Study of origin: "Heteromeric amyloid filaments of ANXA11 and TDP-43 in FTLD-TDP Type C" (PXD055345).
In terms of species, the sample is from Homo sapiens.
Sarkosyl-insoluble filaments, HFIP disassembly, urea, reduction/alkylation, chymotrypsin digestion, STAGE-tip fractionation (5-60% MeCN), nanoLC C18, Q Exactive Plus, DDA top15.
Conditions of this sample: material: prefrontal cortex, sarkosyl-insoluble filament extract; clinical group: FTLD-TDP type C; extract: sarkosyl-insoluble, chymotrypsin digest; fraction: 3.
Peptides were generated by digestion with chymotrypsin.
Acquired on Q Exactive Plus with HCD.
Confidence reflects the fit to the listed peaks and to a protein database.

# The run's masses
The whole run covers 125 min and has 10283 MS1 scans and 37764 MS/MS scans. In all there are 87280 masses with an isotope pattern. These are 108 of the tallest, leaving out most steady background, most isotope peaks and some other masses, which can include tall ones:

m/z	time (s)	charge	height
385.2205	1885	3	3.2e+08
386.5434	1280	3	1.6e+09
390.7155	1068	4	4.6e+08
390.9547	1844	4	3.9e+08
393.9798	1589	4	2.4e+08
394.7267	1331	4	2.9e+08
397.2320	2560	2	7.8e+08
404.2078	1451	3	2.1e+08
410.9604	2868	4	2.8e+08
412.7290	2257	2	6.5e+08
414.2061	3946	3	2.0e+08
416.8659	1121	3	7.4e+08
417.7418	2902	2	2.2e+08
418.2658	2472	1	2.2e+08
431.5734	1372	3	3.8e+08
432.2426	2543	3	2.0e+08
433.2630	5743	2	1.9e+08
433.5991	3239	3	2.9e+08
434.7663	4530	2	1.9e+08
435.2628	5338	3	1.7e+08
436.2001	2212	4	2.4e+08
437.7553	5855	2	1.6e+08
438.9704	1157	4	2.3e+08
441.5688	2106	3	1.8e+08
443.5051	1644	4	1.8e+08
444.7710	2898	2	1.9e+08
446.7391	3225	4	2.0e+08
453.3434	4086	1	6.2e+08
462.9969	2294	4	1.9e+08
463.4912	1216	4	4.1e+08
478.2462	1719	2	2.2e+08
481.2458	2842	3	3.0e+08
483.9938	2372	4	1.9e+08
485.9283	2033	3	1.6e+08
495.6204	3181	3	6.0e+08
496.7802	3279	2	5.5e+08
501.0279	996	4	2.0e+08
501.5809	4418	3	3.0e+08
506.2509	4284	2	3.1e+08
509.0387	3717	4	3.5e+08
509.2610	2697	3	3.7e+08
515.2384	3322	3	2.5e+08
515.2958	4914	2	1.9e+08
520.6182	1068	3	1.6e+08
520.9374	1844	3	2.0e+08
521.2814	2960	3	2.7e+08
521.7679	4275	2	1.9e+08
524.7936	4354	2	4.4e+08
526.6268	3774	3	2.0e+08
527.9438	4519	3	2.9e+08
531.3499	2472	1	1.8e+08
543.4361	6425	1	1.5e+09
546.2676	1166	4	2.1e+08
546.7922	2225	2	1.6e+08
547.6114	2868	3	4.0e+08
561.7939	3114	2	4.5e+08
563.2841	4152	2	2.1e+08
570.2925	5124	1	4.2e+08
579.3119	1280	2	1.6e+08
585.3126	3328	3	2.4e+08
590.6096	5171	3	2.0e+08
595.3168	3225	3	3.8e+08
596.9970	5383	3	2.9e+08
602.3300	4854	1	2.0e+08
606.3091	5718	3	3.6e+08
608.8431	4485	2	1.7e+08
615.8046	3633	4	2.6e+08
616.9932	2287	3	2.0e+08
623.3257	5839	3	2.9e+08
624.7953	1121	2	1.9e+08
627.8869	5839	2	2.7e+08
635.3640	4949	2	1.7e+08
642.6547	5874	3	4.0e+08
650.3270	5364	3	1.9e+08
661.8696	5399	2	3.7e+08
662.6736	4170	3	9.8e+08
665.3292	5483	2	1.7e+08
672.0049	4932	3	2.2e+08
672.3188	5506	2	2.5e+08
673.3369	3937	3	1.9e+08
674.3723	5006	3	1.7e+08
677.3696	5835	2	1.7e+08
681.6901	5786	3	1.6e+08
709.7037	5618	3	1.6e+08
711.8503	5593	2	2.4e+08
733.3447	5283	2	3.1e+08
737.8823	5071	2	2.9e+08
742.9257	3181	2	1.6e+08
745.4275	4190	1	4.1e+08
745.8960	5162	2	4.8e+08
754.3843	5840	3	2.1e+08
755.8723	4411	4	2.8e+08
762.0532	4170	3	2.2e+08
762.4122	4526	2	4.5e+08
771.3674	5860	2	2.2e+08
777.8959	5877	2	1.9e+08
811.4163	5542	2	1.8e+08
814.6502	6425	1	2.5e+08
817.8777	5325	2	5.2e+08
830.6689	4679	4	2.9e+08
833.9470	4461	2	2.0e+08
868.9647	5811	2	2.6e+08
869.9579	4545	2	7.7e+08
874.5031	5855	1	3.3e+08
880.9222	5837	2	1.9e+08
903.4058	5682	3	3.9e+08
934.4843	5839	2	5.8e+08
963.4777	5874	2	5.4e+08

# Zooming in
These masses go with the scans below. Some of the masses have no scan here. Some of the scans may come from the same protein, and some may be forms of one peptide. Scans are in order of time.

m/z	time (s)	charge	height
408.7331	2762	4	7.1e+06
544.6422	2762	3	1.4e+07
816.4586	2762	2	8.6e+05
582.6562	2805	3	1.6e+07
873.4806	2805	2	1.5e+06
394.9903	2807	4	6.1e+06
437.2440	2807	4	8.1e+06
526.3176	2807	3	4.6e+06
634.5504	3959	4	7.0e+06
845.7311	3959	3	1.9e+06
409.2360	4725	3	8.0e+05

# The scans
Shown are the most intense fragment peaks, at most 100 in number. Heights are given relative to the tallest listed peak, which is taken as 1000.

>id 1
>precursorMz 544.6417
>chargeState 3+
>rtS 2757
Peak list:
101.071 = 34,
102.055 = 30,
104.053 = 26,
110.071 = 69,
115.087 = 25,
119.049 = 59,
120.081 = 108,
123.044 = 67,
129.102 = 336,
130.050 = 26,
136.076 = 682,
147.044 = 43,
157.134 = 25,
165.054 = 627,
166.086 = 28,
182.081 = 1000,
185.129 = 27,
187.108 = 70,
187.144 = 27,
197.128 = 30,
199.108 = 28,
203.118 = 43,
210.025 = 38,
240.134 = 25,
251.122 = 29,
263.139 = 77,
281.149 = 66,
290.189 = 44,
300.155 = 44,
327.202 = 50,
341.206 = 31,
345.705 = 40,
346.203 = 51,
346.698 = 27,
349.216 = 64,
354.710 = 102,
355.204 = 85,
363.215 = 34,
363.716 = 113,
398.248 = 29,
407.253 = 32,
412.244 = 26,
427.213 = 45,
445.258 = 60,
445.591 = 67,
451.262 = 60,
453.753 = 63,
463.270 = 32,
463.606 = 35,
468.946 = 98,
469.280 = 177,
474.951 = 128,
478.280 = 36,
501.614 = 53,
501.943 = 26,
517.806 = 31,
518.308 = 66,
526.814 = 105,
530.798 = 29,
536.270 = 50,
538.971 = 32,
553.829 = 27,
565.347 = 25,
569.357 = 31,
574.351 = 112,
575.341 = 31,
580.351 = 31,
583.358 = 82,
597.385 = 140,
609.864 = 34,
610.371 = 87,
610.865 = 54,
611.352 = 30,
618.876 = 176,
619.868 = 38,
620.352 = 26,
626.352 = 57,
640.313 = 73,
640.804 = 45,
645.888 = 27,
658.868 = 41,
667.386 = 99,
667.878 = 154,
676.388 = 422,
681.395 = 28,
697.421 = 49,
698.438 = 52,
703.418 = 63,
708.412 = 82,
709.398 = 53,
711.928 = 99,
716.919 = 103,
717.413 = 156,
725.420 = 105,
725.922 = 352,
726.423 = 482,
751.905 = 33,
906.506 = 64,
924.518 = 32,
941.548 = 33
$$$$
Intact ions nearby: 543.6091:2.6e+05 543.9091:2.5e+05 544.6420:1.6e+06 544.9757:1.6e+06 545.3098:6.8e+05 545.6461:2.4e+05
Fragment matches: 182.081 = y1 +Y, 281.149 = y2 +V, 906.506 = y8, 453.753 = y8++, 398.248 = b3 +QLR, 469.280 = b4 +A, 597.385 = b5 +K, 726.423 = b6 +E, 363.716 = b6++, 412.244 = b7++ +P, 924.518 = b8 +T, 526.814 = b9++ +K, 583.358 = b10++ +L, 618.876 = b11++ +A, 676.388 = b12++ +D, 725.922 = b13++ +V, 263.139 = y2-H2O, 580.351 = b5-NH3, 290.189 = b5-H2O++, 708.412 = b6-H2O, 709.398 = b6-NH3, 354.710 = b6-H2O++, 355.204 = b6-NH3++, 517.806 = b9-H2O++, 518.308 = b9-NH3++, 574.351 = b10-H2O++, 609.864 = b11-H2O++, 610.371 = b11-NH3++, 667.386 = b12-H2O++, 667.878 = b12-NH3++, 716.919 = b13-H2O++, 717.413 = b13-NH3++, 101.071 = a1, 538.971 = parent-NH3+++, 157.134 = int. LA-CO, 185.129 = int. LA, 199.108 = int. PT, 300.155 = int. LAD, 327.202 = int. PTK, 626.352 = int. PTKLAD, 102.055 = immonium E, 136.076 = immonium Y
Proposed sequence: QLRAKEPTKLADVY 99%
From: Glial fibrillary acidic protein (GFAP, P14136)

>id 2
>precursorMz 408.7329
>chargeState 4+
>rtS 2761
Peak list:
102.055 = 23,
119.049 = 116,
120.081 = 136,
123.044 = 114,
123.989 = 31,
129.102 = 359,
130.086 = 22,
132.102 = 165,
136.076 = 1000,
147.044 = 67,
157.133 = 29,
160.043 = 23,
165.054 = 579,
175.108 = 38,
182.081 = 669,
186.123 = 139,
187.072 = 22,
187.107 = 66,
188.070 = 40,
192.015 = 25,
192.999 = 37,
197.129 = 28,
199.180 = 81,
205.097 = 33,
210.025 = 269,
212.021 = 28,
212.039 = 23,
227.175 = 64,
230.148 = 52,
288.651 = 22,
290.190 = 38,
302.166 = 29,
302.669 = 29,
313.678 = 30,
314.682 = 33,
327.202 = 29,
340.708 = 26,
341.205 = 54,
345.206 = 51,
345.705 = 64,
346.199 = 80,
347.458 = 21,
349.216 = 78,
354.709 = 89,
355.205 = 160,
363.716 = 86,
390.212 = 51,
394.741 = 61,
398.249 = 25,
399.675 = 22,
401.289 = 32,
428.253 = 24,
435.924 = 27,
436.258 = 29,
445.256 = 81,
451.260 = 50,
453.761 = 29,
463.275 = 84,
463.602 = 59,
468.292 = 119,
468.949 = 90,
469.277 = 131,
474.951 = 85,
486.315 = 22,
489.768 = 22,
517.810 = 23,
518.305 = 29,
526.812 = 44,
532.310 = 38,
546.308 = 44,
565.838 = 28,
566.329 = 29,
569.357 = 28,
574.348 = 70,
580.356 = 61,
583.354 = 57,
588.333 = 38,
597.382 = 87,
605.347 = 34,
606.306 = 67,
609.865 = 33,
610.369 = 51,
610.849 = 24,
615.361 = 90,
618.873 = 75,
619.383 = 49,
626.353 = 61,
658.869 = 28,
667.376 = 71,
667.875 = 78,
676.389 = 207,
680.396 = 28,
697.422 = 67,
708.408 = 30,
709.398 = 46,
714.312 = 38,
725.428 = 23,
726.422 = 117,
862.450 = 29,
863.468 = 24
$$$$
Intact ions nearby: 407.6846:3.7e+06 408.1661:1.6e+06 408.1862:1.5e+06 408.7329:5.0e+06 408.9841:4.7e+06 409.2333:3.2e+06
Same neutral mass as scan 1, at another charge and at about the same time. Shared peaks include that scan's b5, b6, b6++, b9++, b10++, b11++, b12++ and y1.
Fragment matches: 182.081 = y1 +Y, 398.249 = b3 +QLR, 597.382 = b5 +AK, 726.422 = b6 +E, 363.716 = b6++, 526.812 = b9++ +PTK, 583.354 = b10++ +L, 618.873 = b11++ +A, 676.389 = b12++ +D, 451.260 = b12+++, 580.356 = b5-NH3, 290.190 = b5-H2O++, 708.408 = b6-H2O, 709.398 = b6-NH3, 354.709 = b6-H2O++, 355.205 = b6-NH3++, 453.761 = b8-H2O++, 517.810 = b9-H2O++, 518.305 = b9-NH3++, 574.348 = b10-H2O++, 609.865 = b11-H2O++, 667.376 = b12-H2O++, 667.875 = b12-NH3++, 327.202 = int. PTK, 428.253 = int. KLAD, 626.353 = int. PTKLAD, 102.055 = immonium E, 136.076 = immonium Y
Proposed sequence: QLRAKEPTKLADVY 99%
From: Glial fibrillary acidic protein (GFAP, P14136)

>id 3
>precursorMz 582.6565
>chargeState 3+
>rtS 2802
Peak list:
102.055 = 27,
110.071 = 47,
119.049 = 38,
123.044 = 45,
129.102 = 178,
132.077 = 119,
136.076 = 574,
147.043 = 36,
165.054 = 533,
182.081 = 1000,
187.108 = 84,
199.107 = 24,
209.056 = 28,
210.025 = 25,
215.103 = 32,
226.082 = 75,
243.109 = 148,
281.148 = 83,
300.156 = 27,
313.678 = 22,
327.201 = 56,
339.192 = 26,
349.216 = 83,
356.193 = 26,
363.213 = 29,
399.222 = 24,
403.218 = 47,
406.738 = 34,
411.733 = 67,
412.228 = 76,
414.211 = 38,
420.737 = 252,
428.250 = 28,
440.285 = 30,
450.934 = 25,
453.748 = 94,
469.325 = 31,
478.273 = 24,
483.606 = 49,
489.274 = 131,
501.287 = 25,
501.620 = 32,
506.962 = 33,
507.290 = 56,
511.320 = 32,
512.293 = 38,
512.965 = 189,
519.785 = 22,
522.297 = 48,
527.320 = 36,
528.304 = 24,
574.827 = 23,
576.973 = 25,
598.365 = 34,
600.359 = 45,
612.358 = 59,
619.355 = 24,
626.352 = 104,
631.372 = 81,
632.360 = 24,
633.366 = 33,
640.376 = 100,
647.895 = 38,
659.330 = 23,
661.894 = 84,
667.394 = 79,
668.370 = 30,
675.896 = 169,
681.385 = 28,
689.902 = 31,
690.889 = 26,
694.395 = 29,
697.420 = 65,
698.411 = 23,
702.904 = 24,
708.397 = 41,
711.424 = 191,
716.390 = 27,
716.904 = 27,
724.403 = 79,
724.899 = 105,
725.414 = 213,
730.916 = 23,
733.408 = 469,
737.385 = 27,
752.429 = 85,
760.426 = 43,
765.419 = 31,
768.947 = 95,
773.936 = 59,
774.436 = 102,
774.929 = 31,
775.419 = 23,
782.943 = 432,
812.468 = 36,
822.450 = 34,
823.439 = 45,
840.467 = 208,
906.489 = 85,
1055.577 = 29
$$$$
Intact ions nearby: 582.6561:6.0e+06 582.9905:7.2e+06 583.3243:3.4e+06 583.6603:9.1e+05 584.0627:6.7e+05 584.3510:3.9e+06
Relative to scan 1, this peptide measures about 114.04 Da heavier. Recurring here: scan 1's y1, y2, y8 and y8++. Shifted by that mass, divided by the ion's charge: that scan's b3 to 512.293 (b4 here), b5 to 711.424 (b6 here), b6 to 840.467 (b7 here), b6++ to 420.737 (b7++ here), b10++ to 640.376 (b11++ here).
Fragment matches: 182.081 = y1 +Y, 281.148 = y2 +V, 708.397 = y6, 906.489 = y8 +PT, 453.748 = y8++, 752.429 = y13++, 243.109 = b2 +NQ, 356.193 = b3 +L, 512.293 = b4 +R, 711.424 = b6 +AK, 840.467 = b7 +E, 420.737 = b7++, 519.785 = b9++ +PT, 640.376 = b11++ +KL, 675.896 = b12++ +A, 733.408 = b13++ +D, 782.943 = b14++ +V, 226.082 = b2-NH3, 694.395 = b6-NH3, 822.450 = b7-H2O, 823.439 = b7-NH3, 411.733 = b7-H2O++, 412.228 = b7-NH3++, 574.827 = b10-H2O++, 631.372 = b11-H2O++, 724.403 = b13-H2O++, 724.899 = b13-NH3++, 773.936 = b14-H2O++, 774.436 = b14-NH3++, 812.468 = a7, 187.108 = int. DV-CO, 199.107 = int. PT, 215.103 = int. DV, 300.156 = int. LAD, 327.201 = int. PTK, 399.222 = int. LADV, 428.250 = int. KLAD, 440.285 = int. PTKL, 469.325 = int. LRAK, 511.320 = int. PTKLA, 626.352 = int. PTKLAD, 102.055 = immonium E, 136.076 = immonium Y
Proposed sequence: NQLRAKEPTKLADVY 99%
From: Glial fibrillary acidic protein (GFAP, P14136)

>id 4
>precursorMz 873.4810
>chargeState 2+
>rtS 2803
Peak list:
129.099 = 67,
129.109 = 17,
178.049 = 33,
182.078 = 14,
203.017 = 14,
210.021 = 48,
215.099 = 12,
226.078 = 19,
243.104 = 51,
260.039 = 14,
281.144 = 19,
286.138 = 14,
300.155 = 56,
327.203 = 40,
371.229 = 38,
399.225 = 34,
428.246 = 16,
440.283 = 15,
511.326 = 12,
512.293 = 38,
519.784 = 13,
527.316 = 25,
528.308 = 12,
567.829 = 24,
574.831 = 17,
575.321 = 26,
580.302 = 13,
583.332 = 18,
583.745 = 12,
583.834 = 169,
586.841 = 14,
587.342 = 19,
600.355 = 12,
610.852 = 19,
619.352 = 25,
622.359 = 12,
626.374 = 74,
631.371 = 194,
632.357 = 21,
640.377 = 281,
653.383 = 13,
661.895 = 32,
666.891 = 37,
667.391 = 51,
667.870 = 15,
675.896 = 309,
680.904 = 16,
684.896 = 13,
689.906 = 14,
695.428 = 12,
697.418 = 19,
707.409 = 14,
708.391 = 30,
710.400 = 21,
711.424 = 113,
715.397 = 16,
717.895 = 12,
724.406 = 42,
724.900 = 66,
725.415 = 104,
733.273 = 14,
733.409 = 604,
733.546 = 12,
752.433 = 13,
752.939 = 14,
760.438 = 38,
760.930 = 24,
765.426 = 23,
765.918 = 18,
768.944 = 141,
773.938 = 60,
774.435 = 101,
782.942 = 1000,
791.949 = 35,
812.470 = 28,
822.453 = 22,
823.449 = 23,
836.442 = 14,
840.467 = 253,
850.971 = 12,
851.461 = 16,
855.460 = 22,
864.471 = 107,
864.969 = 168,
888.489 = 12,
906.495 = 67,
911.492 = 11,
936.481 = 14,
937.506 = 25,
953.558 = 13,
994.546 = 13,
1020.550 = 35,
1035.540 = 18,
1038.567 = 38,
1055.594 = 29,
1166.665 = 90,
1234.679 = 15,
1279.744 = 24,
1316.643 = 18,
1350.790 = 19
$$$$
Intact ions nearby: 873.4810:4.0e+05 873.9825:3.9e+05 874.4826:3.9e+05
The same neutral mass as scan 3, at another charge and at about the same time. Recurring here: that scan's b12++, b13++, b14++, y1, y2, y6, y8 and y13++.
Fragment matches: 182.078 = y1 +Y, 281.144 = y2 +V, 580.302 = y5 +LAD, 708.391 = y6 +K, 906.495 = y8 +PT, 1035.540 = y9 +E, 1234.679 = y11 +AK, 752.433 = y13++ +LR, 243.104 = b2 +NQ, 512.293 = b4 +LR, 583.332 = b5 +A, 711.424 = b6 +K, 840.467 = b7 +E, 937.506 = b8 +P, 1038.567 = b9 +T, 519.784 = b9++, 1166.665 = b10 +K, 583.834 = b10++, 1279.744 = b11 +L, 640.377 = b11++, 1350.790 = b12 +A, 675.896 = b12++, 733.409 = b13++ +D, 782.942 = b14++ +V, 888.489 = y8-H2O, 822.453 = b7-H2O, 823.449 = b7-NH3, 1020.550 = b9-H2O, 574.831 = b10-H2O++, 575.321 = b10-NH3++, 631.371 = b11-H2O++, 666.891 = b12-H2O++, 667.391 = b12-NH3++, 724.406 = b13-H2O++, 724.900 = b13-NH3++, 773.938 = b14-H2O++, 774.435 = b14-NH3++, 812.470 = a7, 864.471 = parent-H2O++, 864.969 = parent-NH3++, 286.138 = int. ADV, 300.155 = int. LAD, 327.203 = int. PTK, 399.225 = int. LADV, 440.283 = int. PTKL, 511.326 = int. PTKLA, 752.939 = y13++ isotope
Proposed sequence: NQLRAKEPTKLADVY 99%
From: Glial fibrillary acidic protein (GFAP, P14136)

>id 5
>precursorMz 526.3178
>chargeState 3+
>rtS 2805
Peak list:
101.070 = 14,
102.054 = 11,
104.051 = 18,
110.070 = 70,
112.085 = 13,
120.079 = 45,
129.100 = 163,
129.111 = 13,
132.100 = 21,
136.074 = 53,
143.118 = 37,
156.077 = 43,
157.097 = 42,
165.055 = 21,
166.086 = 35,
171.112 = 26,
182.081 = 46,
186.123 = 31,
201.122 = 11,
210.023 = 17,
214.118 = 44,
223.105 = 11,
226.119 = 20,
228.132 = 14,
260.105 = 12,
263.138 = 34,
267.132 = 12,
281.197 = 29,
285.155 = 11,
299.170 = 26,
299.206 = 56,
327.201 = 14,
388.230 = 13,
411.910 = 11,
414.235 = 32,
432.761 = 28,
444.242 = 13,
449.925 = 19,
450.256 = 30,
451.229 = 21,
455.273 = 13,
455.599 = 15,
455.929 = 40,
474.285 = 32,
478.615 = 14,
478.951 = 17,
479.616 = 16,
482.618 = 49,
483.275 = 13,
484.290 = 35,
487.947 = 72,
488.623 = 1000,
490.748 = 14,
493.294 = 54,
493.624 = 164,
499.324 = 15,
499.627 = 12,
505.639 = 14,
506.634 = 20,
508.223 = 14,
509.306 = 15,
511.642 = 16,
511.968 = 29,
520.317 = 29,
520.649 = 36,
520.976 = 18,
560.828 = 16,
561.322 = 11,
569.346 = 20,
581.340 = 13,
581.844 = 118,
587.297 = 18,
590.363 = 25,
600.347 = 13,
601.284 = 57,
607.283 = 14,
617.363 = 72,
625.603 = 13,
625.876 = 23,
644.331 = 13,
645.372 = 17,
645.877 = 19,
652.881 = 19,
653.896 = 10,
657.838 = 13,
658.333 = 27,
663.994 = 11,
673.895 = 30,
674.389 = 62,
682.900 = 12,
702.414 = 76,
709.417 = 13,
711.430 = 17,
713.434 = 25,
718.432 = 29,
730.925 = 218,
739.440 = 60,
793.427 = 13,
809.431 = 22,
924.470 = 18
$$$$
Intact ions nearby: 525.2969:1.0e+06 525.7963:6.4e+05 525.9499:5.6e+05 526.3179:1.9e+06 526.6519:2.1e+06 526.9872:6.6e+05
Fragment matches: 132.100 = y1 +L, 600.347 = y6, 713.434 = y7 +L, 590.363 = y11++, 625.876 = y12++ +A, 474.285 = y14+++ +GL, 739.440 = y15++ +G, 493.294 = y15+++, 157.097 = b2 +VG, 214.118 = b3 +G, 327.201 = b4 +L, 432.761 = b9++, 645.372 = b14++, 581.844 = y11-NH3++, 617.363 = y12-NH3++, 673.895 = y13-NH3++, 702.414 = y14-NH3++, 730.925 = y15-NH3++, 509.306 = b11-NH3++, 129.100 = a2, 186.123 = a3, 299.206 = a4, 520.317 = parent-H2O+++, 520.649 = parent-NH3+++, 226.119 = int. APG, 228.132 = int. GGL, 299.170 = int. GGLA, 112.085 = immonium R-NH3, 645.877 = b14++ isotope
Proposed sequence: VGGLAPGRRLGPGTRL 99%
From: Glial fibrillary acidic protein (GFAP, P14136)

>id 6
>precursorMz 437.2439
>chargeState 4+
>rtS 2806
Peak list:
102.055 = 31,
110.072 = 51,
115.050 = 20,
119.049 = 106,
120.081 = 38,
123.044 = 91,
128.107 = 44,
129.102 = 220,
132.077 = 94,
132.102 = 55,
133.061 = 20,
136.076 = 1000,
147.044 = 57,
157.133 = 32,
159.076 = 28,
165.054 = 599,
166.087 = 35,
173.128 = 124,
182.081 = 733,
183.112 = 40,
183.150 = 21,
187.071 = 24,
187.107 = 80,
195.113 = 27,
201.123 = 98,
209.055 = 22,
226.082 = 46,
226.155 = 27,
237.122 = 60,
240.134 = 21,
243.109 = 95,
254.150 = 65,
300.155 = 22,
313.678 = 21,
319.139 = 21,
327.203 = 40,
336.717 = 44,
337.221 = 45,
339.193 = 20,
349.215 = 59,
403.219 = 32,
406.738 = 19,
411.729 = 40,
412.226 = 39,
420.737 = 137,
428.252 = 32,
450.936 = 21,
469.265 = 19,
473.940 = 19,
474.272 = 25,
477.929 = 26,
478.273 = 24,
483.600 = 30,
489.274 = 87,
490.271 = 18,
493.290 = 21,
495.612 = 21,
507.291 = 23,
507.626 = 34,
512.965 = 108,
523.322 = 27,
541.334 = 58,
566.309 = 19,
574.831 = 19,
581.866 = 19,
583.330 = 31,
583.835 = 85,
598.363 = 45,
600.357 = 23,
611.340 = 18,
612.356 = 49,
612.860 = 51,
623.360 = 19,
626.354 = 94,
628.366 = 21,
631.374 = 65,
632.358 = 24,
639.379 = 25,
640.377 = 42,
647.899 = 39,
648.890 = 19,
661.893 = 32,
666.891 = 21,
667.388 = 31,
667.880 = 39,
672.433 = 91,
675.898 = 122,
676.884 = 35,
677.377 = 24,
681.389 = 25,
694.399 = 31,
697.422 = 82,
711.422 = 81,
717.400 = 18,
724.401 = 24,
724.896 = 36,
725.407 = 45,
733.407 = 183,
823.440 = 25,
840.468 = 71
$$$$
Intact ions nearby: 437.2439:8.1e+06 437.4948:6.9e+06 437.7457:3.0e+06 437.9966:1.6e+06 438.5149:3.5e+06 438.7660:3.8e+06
The same neutral mass as scan 4, in a different charge state and at about the same time. Shared peaks include that scan's b5, b6, b7, b10++, b11++, b12++, b13++ and y1.
Fragment matches: 182.081 = y1 +Y, 412.226 = y11+++, 243.109 = b2 +NQ, 583.330 = b5 +LRA, 711.422 = b6 +K, 840.468 = b7 +E, 420.737 = b7++, 469.265 = b8++ +P, 583.835 = b10++ +TK, 640.377 = b11++ +L, 675.898 = b12++ +A, 450.936 = b12+++, 733.407 = b13++ +D, 489.274 = b13+++, 226.082 = b2-NH3, 566.309 = b5-NH3, 694.399 = b6-NH3, 823.440 = b7-NH3, 411.729 = b7-H2O++, 574.831 = b10-H2O++, 631.374 = b11-H2O++, 666.891 = b12-H2O++, 667.388 = b12-NH3++, 724.401 = b13-H2O++, 724.896 = b13-NH3++, 159.076 = int. AD-CO, 187.071 = int. AD, 300.155 = int. LAD, 327.203 = int. PTK, 428.252 = int. KLAD, 626.354 = int. PTKLAD, 102.055 = immonium E, 136.076 = immonium Y
Proposed sequence: NQLRAKEPTKLADVY 99%
From: Glial fibrillary acidic protein (GFAP, P14136)

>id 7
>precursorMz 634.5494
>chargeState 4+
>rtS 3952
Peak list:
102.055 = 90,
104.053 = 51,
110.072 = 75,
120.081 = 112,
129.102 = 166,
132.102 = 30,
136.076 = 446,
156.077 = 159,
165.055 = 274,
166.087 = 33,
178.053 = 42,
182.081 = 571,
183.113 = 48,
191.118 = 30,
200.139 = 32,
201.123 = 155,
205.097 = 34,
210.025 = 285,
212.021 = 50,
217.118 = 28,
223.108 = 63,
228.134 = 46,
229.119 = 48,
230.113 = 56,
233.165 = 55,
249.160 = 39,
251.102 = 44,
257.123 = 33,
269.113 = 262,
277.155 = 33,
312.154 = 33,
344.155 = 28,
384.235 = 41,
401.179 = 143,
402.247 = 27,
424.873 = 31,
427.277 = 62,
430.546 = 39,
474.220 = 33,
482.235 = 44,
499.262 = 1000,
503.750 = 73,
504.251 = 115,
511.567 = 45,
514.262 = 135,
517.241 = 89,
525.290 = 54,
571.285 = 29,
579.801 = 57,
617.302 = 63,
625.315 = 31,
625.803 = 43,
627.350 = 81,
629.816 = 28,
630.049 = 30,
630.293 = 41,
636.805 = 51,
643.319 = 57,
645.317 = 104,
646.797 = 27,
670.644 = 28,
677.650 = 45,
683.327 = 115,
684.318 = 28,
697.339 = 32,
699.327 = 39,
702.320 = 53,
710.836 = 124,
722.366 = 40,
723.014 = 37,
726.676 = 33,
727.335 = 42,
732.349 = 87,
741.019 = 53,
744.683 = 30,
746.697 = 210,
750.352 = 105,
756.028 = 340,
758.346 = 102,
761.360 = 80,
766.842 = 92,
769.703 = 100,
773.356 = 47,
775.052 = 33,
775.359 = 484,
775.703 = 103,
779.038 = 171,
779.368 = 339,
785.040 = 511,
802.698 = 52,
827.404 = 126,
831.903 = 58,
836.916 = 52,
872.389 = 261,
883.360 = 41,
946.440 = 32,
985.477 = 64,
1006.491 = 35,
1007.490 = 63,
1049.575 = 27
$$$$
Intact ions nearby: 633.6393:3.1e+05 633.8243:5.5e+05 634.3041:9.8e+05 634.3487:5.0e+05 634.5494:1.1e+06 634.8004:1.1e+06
Fragment matches: 182.081 = y1 +Y, 269.113 = y2 +S, 643.319 = y5 +RFA, 758.346 = y6 +D, 872.389 = y7 +N, 985.477 = y8 +L, 802.698 = y20+++, 579.801 = b10++, 645.317 = b11++ +M, 430.546 = b11+++, 710.836 = b12++ +M, 775.359 = b13++ +E, 517.241 = b13+++, 831.903 = b14++ +L, 946.440 = b16++ +ND, 683.327 = b17+++ +R, 732.349 = b18+++ +F, 756.028 = b19+++ +A, 785.040 = b20+++ +S, 251.102 = y2-H2O, 625.315 = y5-H2O, 571.285 = b10-NH3++, 636.805 = b11-NH3++, 702.320 = b12-NH3++, 766.842 = b13-NH3++, 200.139 = int. LN-CO, 228.134 = int. LN, 499.262 = int. LNDR, 102.055 = immonium E, 104.053 = immonium M, 120.081 = immonium F, 136.076 = immonium Y
Proposed sequence: KETRASERAEMMELNDRFASY with an M+1 precursor 99%
From: Glial fibrillary acidic protein (GFAP, P14136)

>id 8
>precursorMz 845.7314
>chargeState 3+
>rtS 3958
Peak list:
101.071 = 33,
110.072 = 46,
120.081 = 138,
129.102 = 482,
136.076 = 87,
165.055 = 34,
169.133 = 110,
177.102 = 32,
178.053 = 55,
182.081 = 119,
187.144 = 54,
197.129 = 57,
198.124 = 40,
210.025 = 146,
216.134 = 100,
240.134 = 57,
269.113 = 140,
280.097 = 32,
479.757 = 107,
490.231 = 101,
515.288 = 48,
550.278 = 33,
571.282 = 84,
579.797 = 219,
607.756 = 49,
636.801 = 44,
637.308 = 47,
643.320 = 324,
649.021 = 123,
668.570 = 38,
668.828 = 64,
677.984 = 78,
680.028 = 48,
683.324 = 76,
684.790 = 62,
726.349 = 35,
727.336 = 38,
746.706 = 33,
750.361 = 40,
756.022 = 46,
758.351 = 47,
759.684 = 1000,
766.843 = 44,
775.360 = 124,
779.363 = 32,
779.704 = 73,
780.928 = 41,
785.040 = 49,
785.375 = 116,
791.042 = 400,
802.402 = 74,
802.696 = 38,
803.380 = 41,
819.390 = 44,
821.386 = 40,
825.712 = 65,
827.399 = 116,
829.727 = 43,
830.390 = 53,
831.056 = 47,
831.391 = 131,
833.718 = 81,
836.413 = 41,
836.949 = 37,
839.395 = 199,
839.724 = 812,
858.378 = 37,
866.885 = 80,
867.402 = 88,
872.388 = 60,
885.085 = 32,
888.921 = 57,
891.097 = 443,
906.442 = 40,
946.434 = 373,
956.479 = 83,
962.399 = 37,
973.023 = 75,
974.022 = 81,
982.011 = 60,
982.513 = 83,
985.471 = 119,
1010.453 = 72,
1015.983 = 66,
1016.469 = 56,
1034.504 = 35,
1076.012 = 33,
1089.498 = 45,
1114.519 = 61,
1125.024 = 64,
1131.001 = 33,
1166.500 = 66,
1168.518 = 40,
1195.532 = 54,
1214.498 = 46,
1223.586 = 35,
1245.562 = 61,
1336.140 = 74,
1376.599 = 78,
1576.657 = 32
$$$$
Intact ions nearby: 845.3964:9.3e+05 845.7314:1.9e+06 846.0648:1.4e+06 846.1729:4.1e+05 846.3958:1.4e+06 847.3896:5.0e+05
Fragment matches: 182.081 = y1 +Y, 269.113 = y2 +S, 643.320 = y5 +RFA, 758.351 = y6 +D, 872.388 = y7 +N, 985.471 = y8 +L, 1114.519 = y9 +E, 1245.562 = y10 +M, 1376.599 = y11 +M, 1576.657 = y13 +AE, 866.885 = y14++ +R, 1010.453 = y17++ +ASE, 759.684 = y19+++ +TR, 802.696 = y20+++ +E, 515.288 = b4, 802.402 = b7 +ASE, 479.757 = b8++ +R, 579.797 = b10++ +AE, 775.360 = b13++ +MME, 888.921 = b15++ +LN, 946.434 = b16++ +D, 858.378 = y14-NH3++, 240.134 = b2-H2O, 785.375 = b7-NH3, 571.282 = b10-NH3++, 636.801 = b11-NH3++, 766.843 = b13-NH3++, 1015.983 = b17-NH3++, 1089.498 = b18-NH3++, 1125.024 = b19-NH3++, 839.395 = parent-H2O+++, 839.724 = parent-NH3+++, 120.081 = immonium F, 136.076 = immonium Y, 637.308 = b11-NH3++ isotope
Proposed sequence: KETRASERAEMMELNDRFASY with an M+1 precursor 99%
From: Glial fibrillary acidic protein (GFAP, P14136)

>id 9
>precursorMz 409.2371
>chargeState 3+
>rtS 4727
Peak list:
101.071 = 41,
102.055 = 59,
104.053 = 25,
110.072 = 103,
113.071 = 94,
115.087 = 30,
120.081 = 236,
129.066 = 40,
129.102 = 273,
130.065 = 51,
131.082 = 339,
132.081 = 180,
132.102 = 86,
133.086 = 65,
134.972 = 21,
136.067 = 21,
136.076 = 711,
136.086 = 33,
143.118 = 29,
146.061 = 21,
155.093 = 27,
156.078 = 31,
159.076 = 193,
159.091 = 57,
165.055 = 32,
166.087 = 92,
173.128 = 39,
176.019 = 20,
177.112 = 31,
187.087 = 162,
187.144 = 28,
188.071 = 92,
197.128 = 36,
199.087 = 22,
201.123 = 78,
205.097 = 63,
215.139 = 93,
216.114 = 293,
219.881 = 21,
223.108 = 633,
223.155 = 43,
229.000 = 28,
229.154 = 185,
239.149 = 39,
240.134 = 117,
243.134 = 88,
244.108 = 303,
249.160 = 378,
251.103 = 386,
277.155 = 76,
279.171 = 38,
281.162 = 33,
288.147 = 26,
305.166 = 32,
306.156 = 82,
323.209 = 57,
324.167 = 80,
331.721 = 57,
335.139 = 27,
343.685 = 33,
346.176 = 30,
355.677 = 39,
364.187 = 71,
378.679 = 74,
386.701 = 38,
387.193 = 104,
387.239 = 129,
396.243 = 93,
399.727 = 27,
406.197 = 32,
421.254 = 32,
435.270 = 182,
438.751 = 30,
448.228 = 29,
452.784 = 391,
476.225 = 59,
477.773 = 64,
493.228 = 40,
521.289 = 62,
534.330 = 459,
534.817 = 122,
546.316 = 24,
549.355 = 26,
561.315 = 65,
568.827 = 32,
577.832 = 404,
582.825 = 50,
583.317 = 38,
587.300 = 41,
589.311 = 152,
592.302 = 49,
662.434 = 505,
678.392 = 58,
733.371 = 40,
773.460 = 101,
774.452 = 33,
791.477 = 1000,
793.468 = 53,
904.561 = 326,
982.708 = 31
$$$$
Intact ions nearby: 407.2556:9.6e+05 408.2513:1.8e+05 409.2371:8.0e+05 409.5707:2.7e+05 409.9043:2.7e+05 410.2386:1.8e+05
Fragment matches: 132.102 = y1 +L, 279.171 = y2 +F, 435.270 = y3 +R, 662.434 = y5 +KV, 331.721 = y5++, 791.477 = y6 +E, 396.243 = y6++, 904.561 = y7 +I, 452.784 = y7++, 577.832 = y9++ +SY, 159.076 = b2 +AS, 323.209 = y5-NH3++, 773.460 = y6-H2O, 774.452 = y6-NH3, 387.239 = y6-H2O++, 568.827 = y9-H2O++, 131.082 = a2, 215.139 = int. IE-CO, 223.108 = int. SY-CO, 243.134 = int. IE, 249.160 = int. YI-CO, 251.103 = int. SY, 277.155 = int. YI, 346.176 = int. SYI-H2O, 364.187 = int. SYI, 406.197 = int. YIE, 493.228 = int. SYIE, 102.055 = immonium E, 120.081 = immonium F, 136.076 = immonium Y
Proposed sequence: ASYIEKVRFL 99%
From: Glial fibrillary acidic protein (GFAP, P14136)

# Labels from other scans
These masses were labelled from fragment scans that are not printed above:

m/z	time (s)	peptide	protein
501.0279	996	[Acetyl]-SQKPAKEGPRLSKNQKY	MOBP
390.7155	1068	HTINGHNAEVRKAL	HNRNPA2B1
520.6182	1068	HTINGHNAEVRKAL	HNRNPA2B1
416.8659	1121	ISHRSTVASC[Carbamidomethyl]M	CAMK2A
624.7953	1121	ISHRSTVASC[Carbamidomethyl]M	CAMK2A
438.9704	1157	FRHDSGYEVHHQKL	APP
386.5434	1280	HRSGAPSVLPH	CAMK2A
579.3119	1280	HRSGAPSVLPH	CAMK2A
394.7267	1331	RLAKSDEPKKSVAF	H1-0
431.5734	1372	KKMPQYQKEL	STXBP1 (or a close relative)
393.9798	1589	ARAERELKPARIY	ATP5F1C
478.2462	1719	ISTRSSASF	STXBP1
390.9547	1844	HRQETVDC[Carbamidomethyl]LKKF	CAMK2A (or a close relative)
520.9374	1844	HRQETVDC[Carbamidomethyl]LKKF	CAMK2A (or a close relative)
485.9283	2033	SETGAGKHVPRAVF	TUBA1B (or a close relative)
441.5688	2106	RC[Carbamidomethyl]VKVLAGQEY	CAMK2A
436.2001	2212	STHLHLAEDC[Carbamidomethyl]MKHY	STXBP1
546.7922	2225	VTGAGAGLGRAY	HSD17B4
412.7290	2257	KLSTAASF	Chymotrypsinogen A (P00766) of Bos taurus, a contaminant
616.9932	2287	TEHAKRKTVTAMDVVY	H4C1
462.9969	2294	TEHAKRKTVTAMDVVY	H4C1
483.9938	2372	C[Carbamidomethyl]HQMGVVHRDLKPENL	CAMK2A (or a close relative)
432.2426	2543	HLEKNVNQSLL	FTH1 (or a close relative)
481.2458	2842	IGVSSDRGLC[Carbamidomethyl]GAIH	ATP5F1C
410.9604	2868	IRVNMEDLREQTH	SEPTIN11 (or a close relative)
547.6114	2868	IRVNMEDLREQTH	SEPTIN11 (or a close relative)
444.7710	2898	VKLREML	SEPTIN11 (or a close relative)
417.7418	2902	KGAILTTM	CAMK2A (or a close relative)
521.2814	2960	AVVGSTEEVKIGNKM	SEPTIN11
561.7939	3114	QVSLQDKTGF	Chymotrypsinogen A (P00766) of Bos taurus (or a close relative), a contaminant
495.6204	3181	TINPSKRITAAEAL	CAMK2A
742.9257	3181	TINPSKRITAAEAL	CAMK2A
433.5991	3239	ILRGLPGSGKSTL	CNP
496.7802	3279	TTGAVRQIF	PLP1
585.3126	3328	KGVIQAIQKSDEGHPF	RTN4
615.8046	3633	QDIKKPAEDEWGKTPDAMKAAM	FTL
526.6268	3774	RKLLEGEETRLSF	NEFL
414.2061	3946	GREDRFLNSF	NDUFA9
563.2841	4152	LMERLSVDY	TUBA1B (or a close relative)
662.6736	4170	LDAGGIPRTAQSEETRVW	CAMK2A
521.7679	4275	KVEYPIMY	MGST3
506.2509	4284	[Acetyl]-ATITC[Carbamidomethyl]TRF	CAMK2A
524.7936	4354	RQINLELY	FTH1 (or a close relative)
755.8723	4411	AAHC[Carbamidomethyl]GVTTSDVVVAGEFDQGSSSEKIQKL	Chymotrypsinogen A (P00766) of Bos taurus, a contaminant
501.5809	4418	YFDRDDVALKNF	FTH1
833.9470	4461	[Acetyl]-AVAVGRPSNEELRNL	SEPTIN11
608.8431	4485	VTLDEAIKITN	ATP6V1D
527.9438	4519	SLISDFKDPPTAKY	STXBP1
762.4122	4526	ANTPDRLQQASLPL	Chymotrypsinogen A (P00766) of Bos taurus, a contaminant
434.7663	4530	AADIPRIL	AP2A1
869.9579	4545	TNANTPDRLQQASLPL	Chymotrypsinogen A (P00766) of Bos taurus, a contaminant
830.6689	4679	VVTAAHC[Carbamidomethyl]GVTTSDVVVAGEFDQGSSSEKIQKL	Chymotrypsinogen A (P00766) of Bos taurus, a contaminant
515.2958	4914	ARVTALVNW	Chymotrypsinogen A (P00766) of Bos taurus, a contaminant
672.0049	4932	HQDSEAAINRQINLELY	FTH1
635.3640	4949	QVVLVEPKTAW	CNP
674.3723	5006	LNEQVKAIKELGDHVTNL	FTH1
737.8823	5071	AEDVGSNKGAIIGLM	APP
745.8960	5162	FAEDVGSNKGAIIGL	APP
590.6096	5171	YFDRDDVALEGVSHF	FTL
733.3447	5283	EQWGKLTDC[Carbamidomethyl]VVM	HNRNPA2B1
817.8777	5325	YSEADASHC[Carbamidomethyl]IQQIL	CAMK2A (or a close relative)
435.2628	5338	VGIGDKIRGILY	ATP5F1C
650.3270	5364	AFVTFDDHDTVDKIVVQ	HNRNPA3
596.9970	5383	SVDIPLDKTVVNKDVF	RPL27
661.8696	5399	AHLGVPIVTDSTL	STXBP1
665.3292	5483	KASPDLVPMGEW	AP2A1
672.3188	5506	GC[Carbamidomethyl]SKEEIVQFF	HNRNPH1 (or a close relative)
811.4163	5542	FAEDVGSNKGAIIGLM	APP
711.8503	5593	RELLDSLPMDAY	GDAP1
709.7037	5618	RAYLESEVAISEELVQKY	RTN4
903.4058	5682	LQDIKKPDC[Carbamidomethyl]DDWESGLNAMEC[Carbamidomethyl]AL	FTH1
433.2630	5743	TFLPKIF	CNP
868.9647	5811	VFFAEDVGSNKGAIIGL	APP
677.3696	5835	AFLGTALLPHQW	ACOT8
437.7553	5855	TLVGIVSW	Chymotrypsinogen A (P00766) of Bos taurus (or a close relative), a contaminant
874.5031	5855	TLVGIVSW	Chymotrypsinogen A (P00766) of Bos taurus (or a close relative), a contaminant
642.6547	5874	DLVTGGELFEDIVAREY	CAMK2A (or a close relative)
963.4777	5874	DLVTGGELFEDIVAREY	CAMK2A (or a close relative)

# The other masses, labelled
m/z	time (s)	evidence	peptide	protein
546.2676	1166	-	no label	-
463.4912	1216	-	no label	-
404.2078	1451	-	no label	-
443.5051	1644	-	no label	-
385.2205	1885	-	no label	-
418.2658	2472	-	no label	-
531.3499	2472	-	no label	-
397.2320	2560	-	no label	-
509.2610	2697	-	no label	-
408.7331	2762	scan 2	QLRAKEPTKLADVY	GFAP
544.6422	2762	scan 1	QLRAKEPTKLADVY	GFAP
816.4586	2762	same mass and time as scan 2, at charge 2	QLRAKEPTKLADVY	GFAP
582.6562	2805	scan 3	NQLRAKEPTKLADVY	GFAP
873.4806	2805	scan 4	NQLRAKEPTKLADVY	GFAP
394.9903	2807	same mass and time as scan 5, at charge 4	VGGLAPGRRLGPGTRL	GFAP
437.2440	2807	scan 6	NQLRAKEPTKLADVY	GFAP
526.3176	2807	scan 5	VGGLAPGRRLGPGTRL	GFAP
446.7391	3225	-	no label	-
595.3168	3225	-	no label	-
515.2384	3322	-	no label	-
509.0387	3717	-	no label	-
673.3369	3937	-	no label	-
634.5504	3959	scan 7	KETRASERAEMMELNDRFASY with an M+1 precursor	GFAP
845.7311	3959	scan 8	KETRASERAEMMELNDRFASY with an M+1 precursor	GFAP
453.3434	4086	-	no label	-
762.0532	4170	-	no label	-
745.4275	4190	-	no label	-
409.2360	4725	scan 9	ASYIEKVRFL	GFAP
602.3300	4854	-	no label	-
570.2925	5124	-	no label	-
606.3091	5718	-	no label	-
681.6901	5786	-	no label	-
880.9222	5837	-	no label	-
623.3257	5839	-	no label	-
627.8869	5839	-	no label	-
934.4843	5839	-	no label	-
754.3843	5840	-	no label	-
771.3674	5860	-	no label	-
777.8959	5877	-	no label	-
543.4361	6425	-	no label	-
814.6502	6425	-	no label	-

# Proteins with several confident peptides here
- Scans 1, 2, 3, 4, 5, 6, 7, 8 and 9: 5 peptides of Glial fibrillary acidic protein (GFAP, P14136). These scans cover residues 22-37, 63-90 and 102-116 of its 432 residues.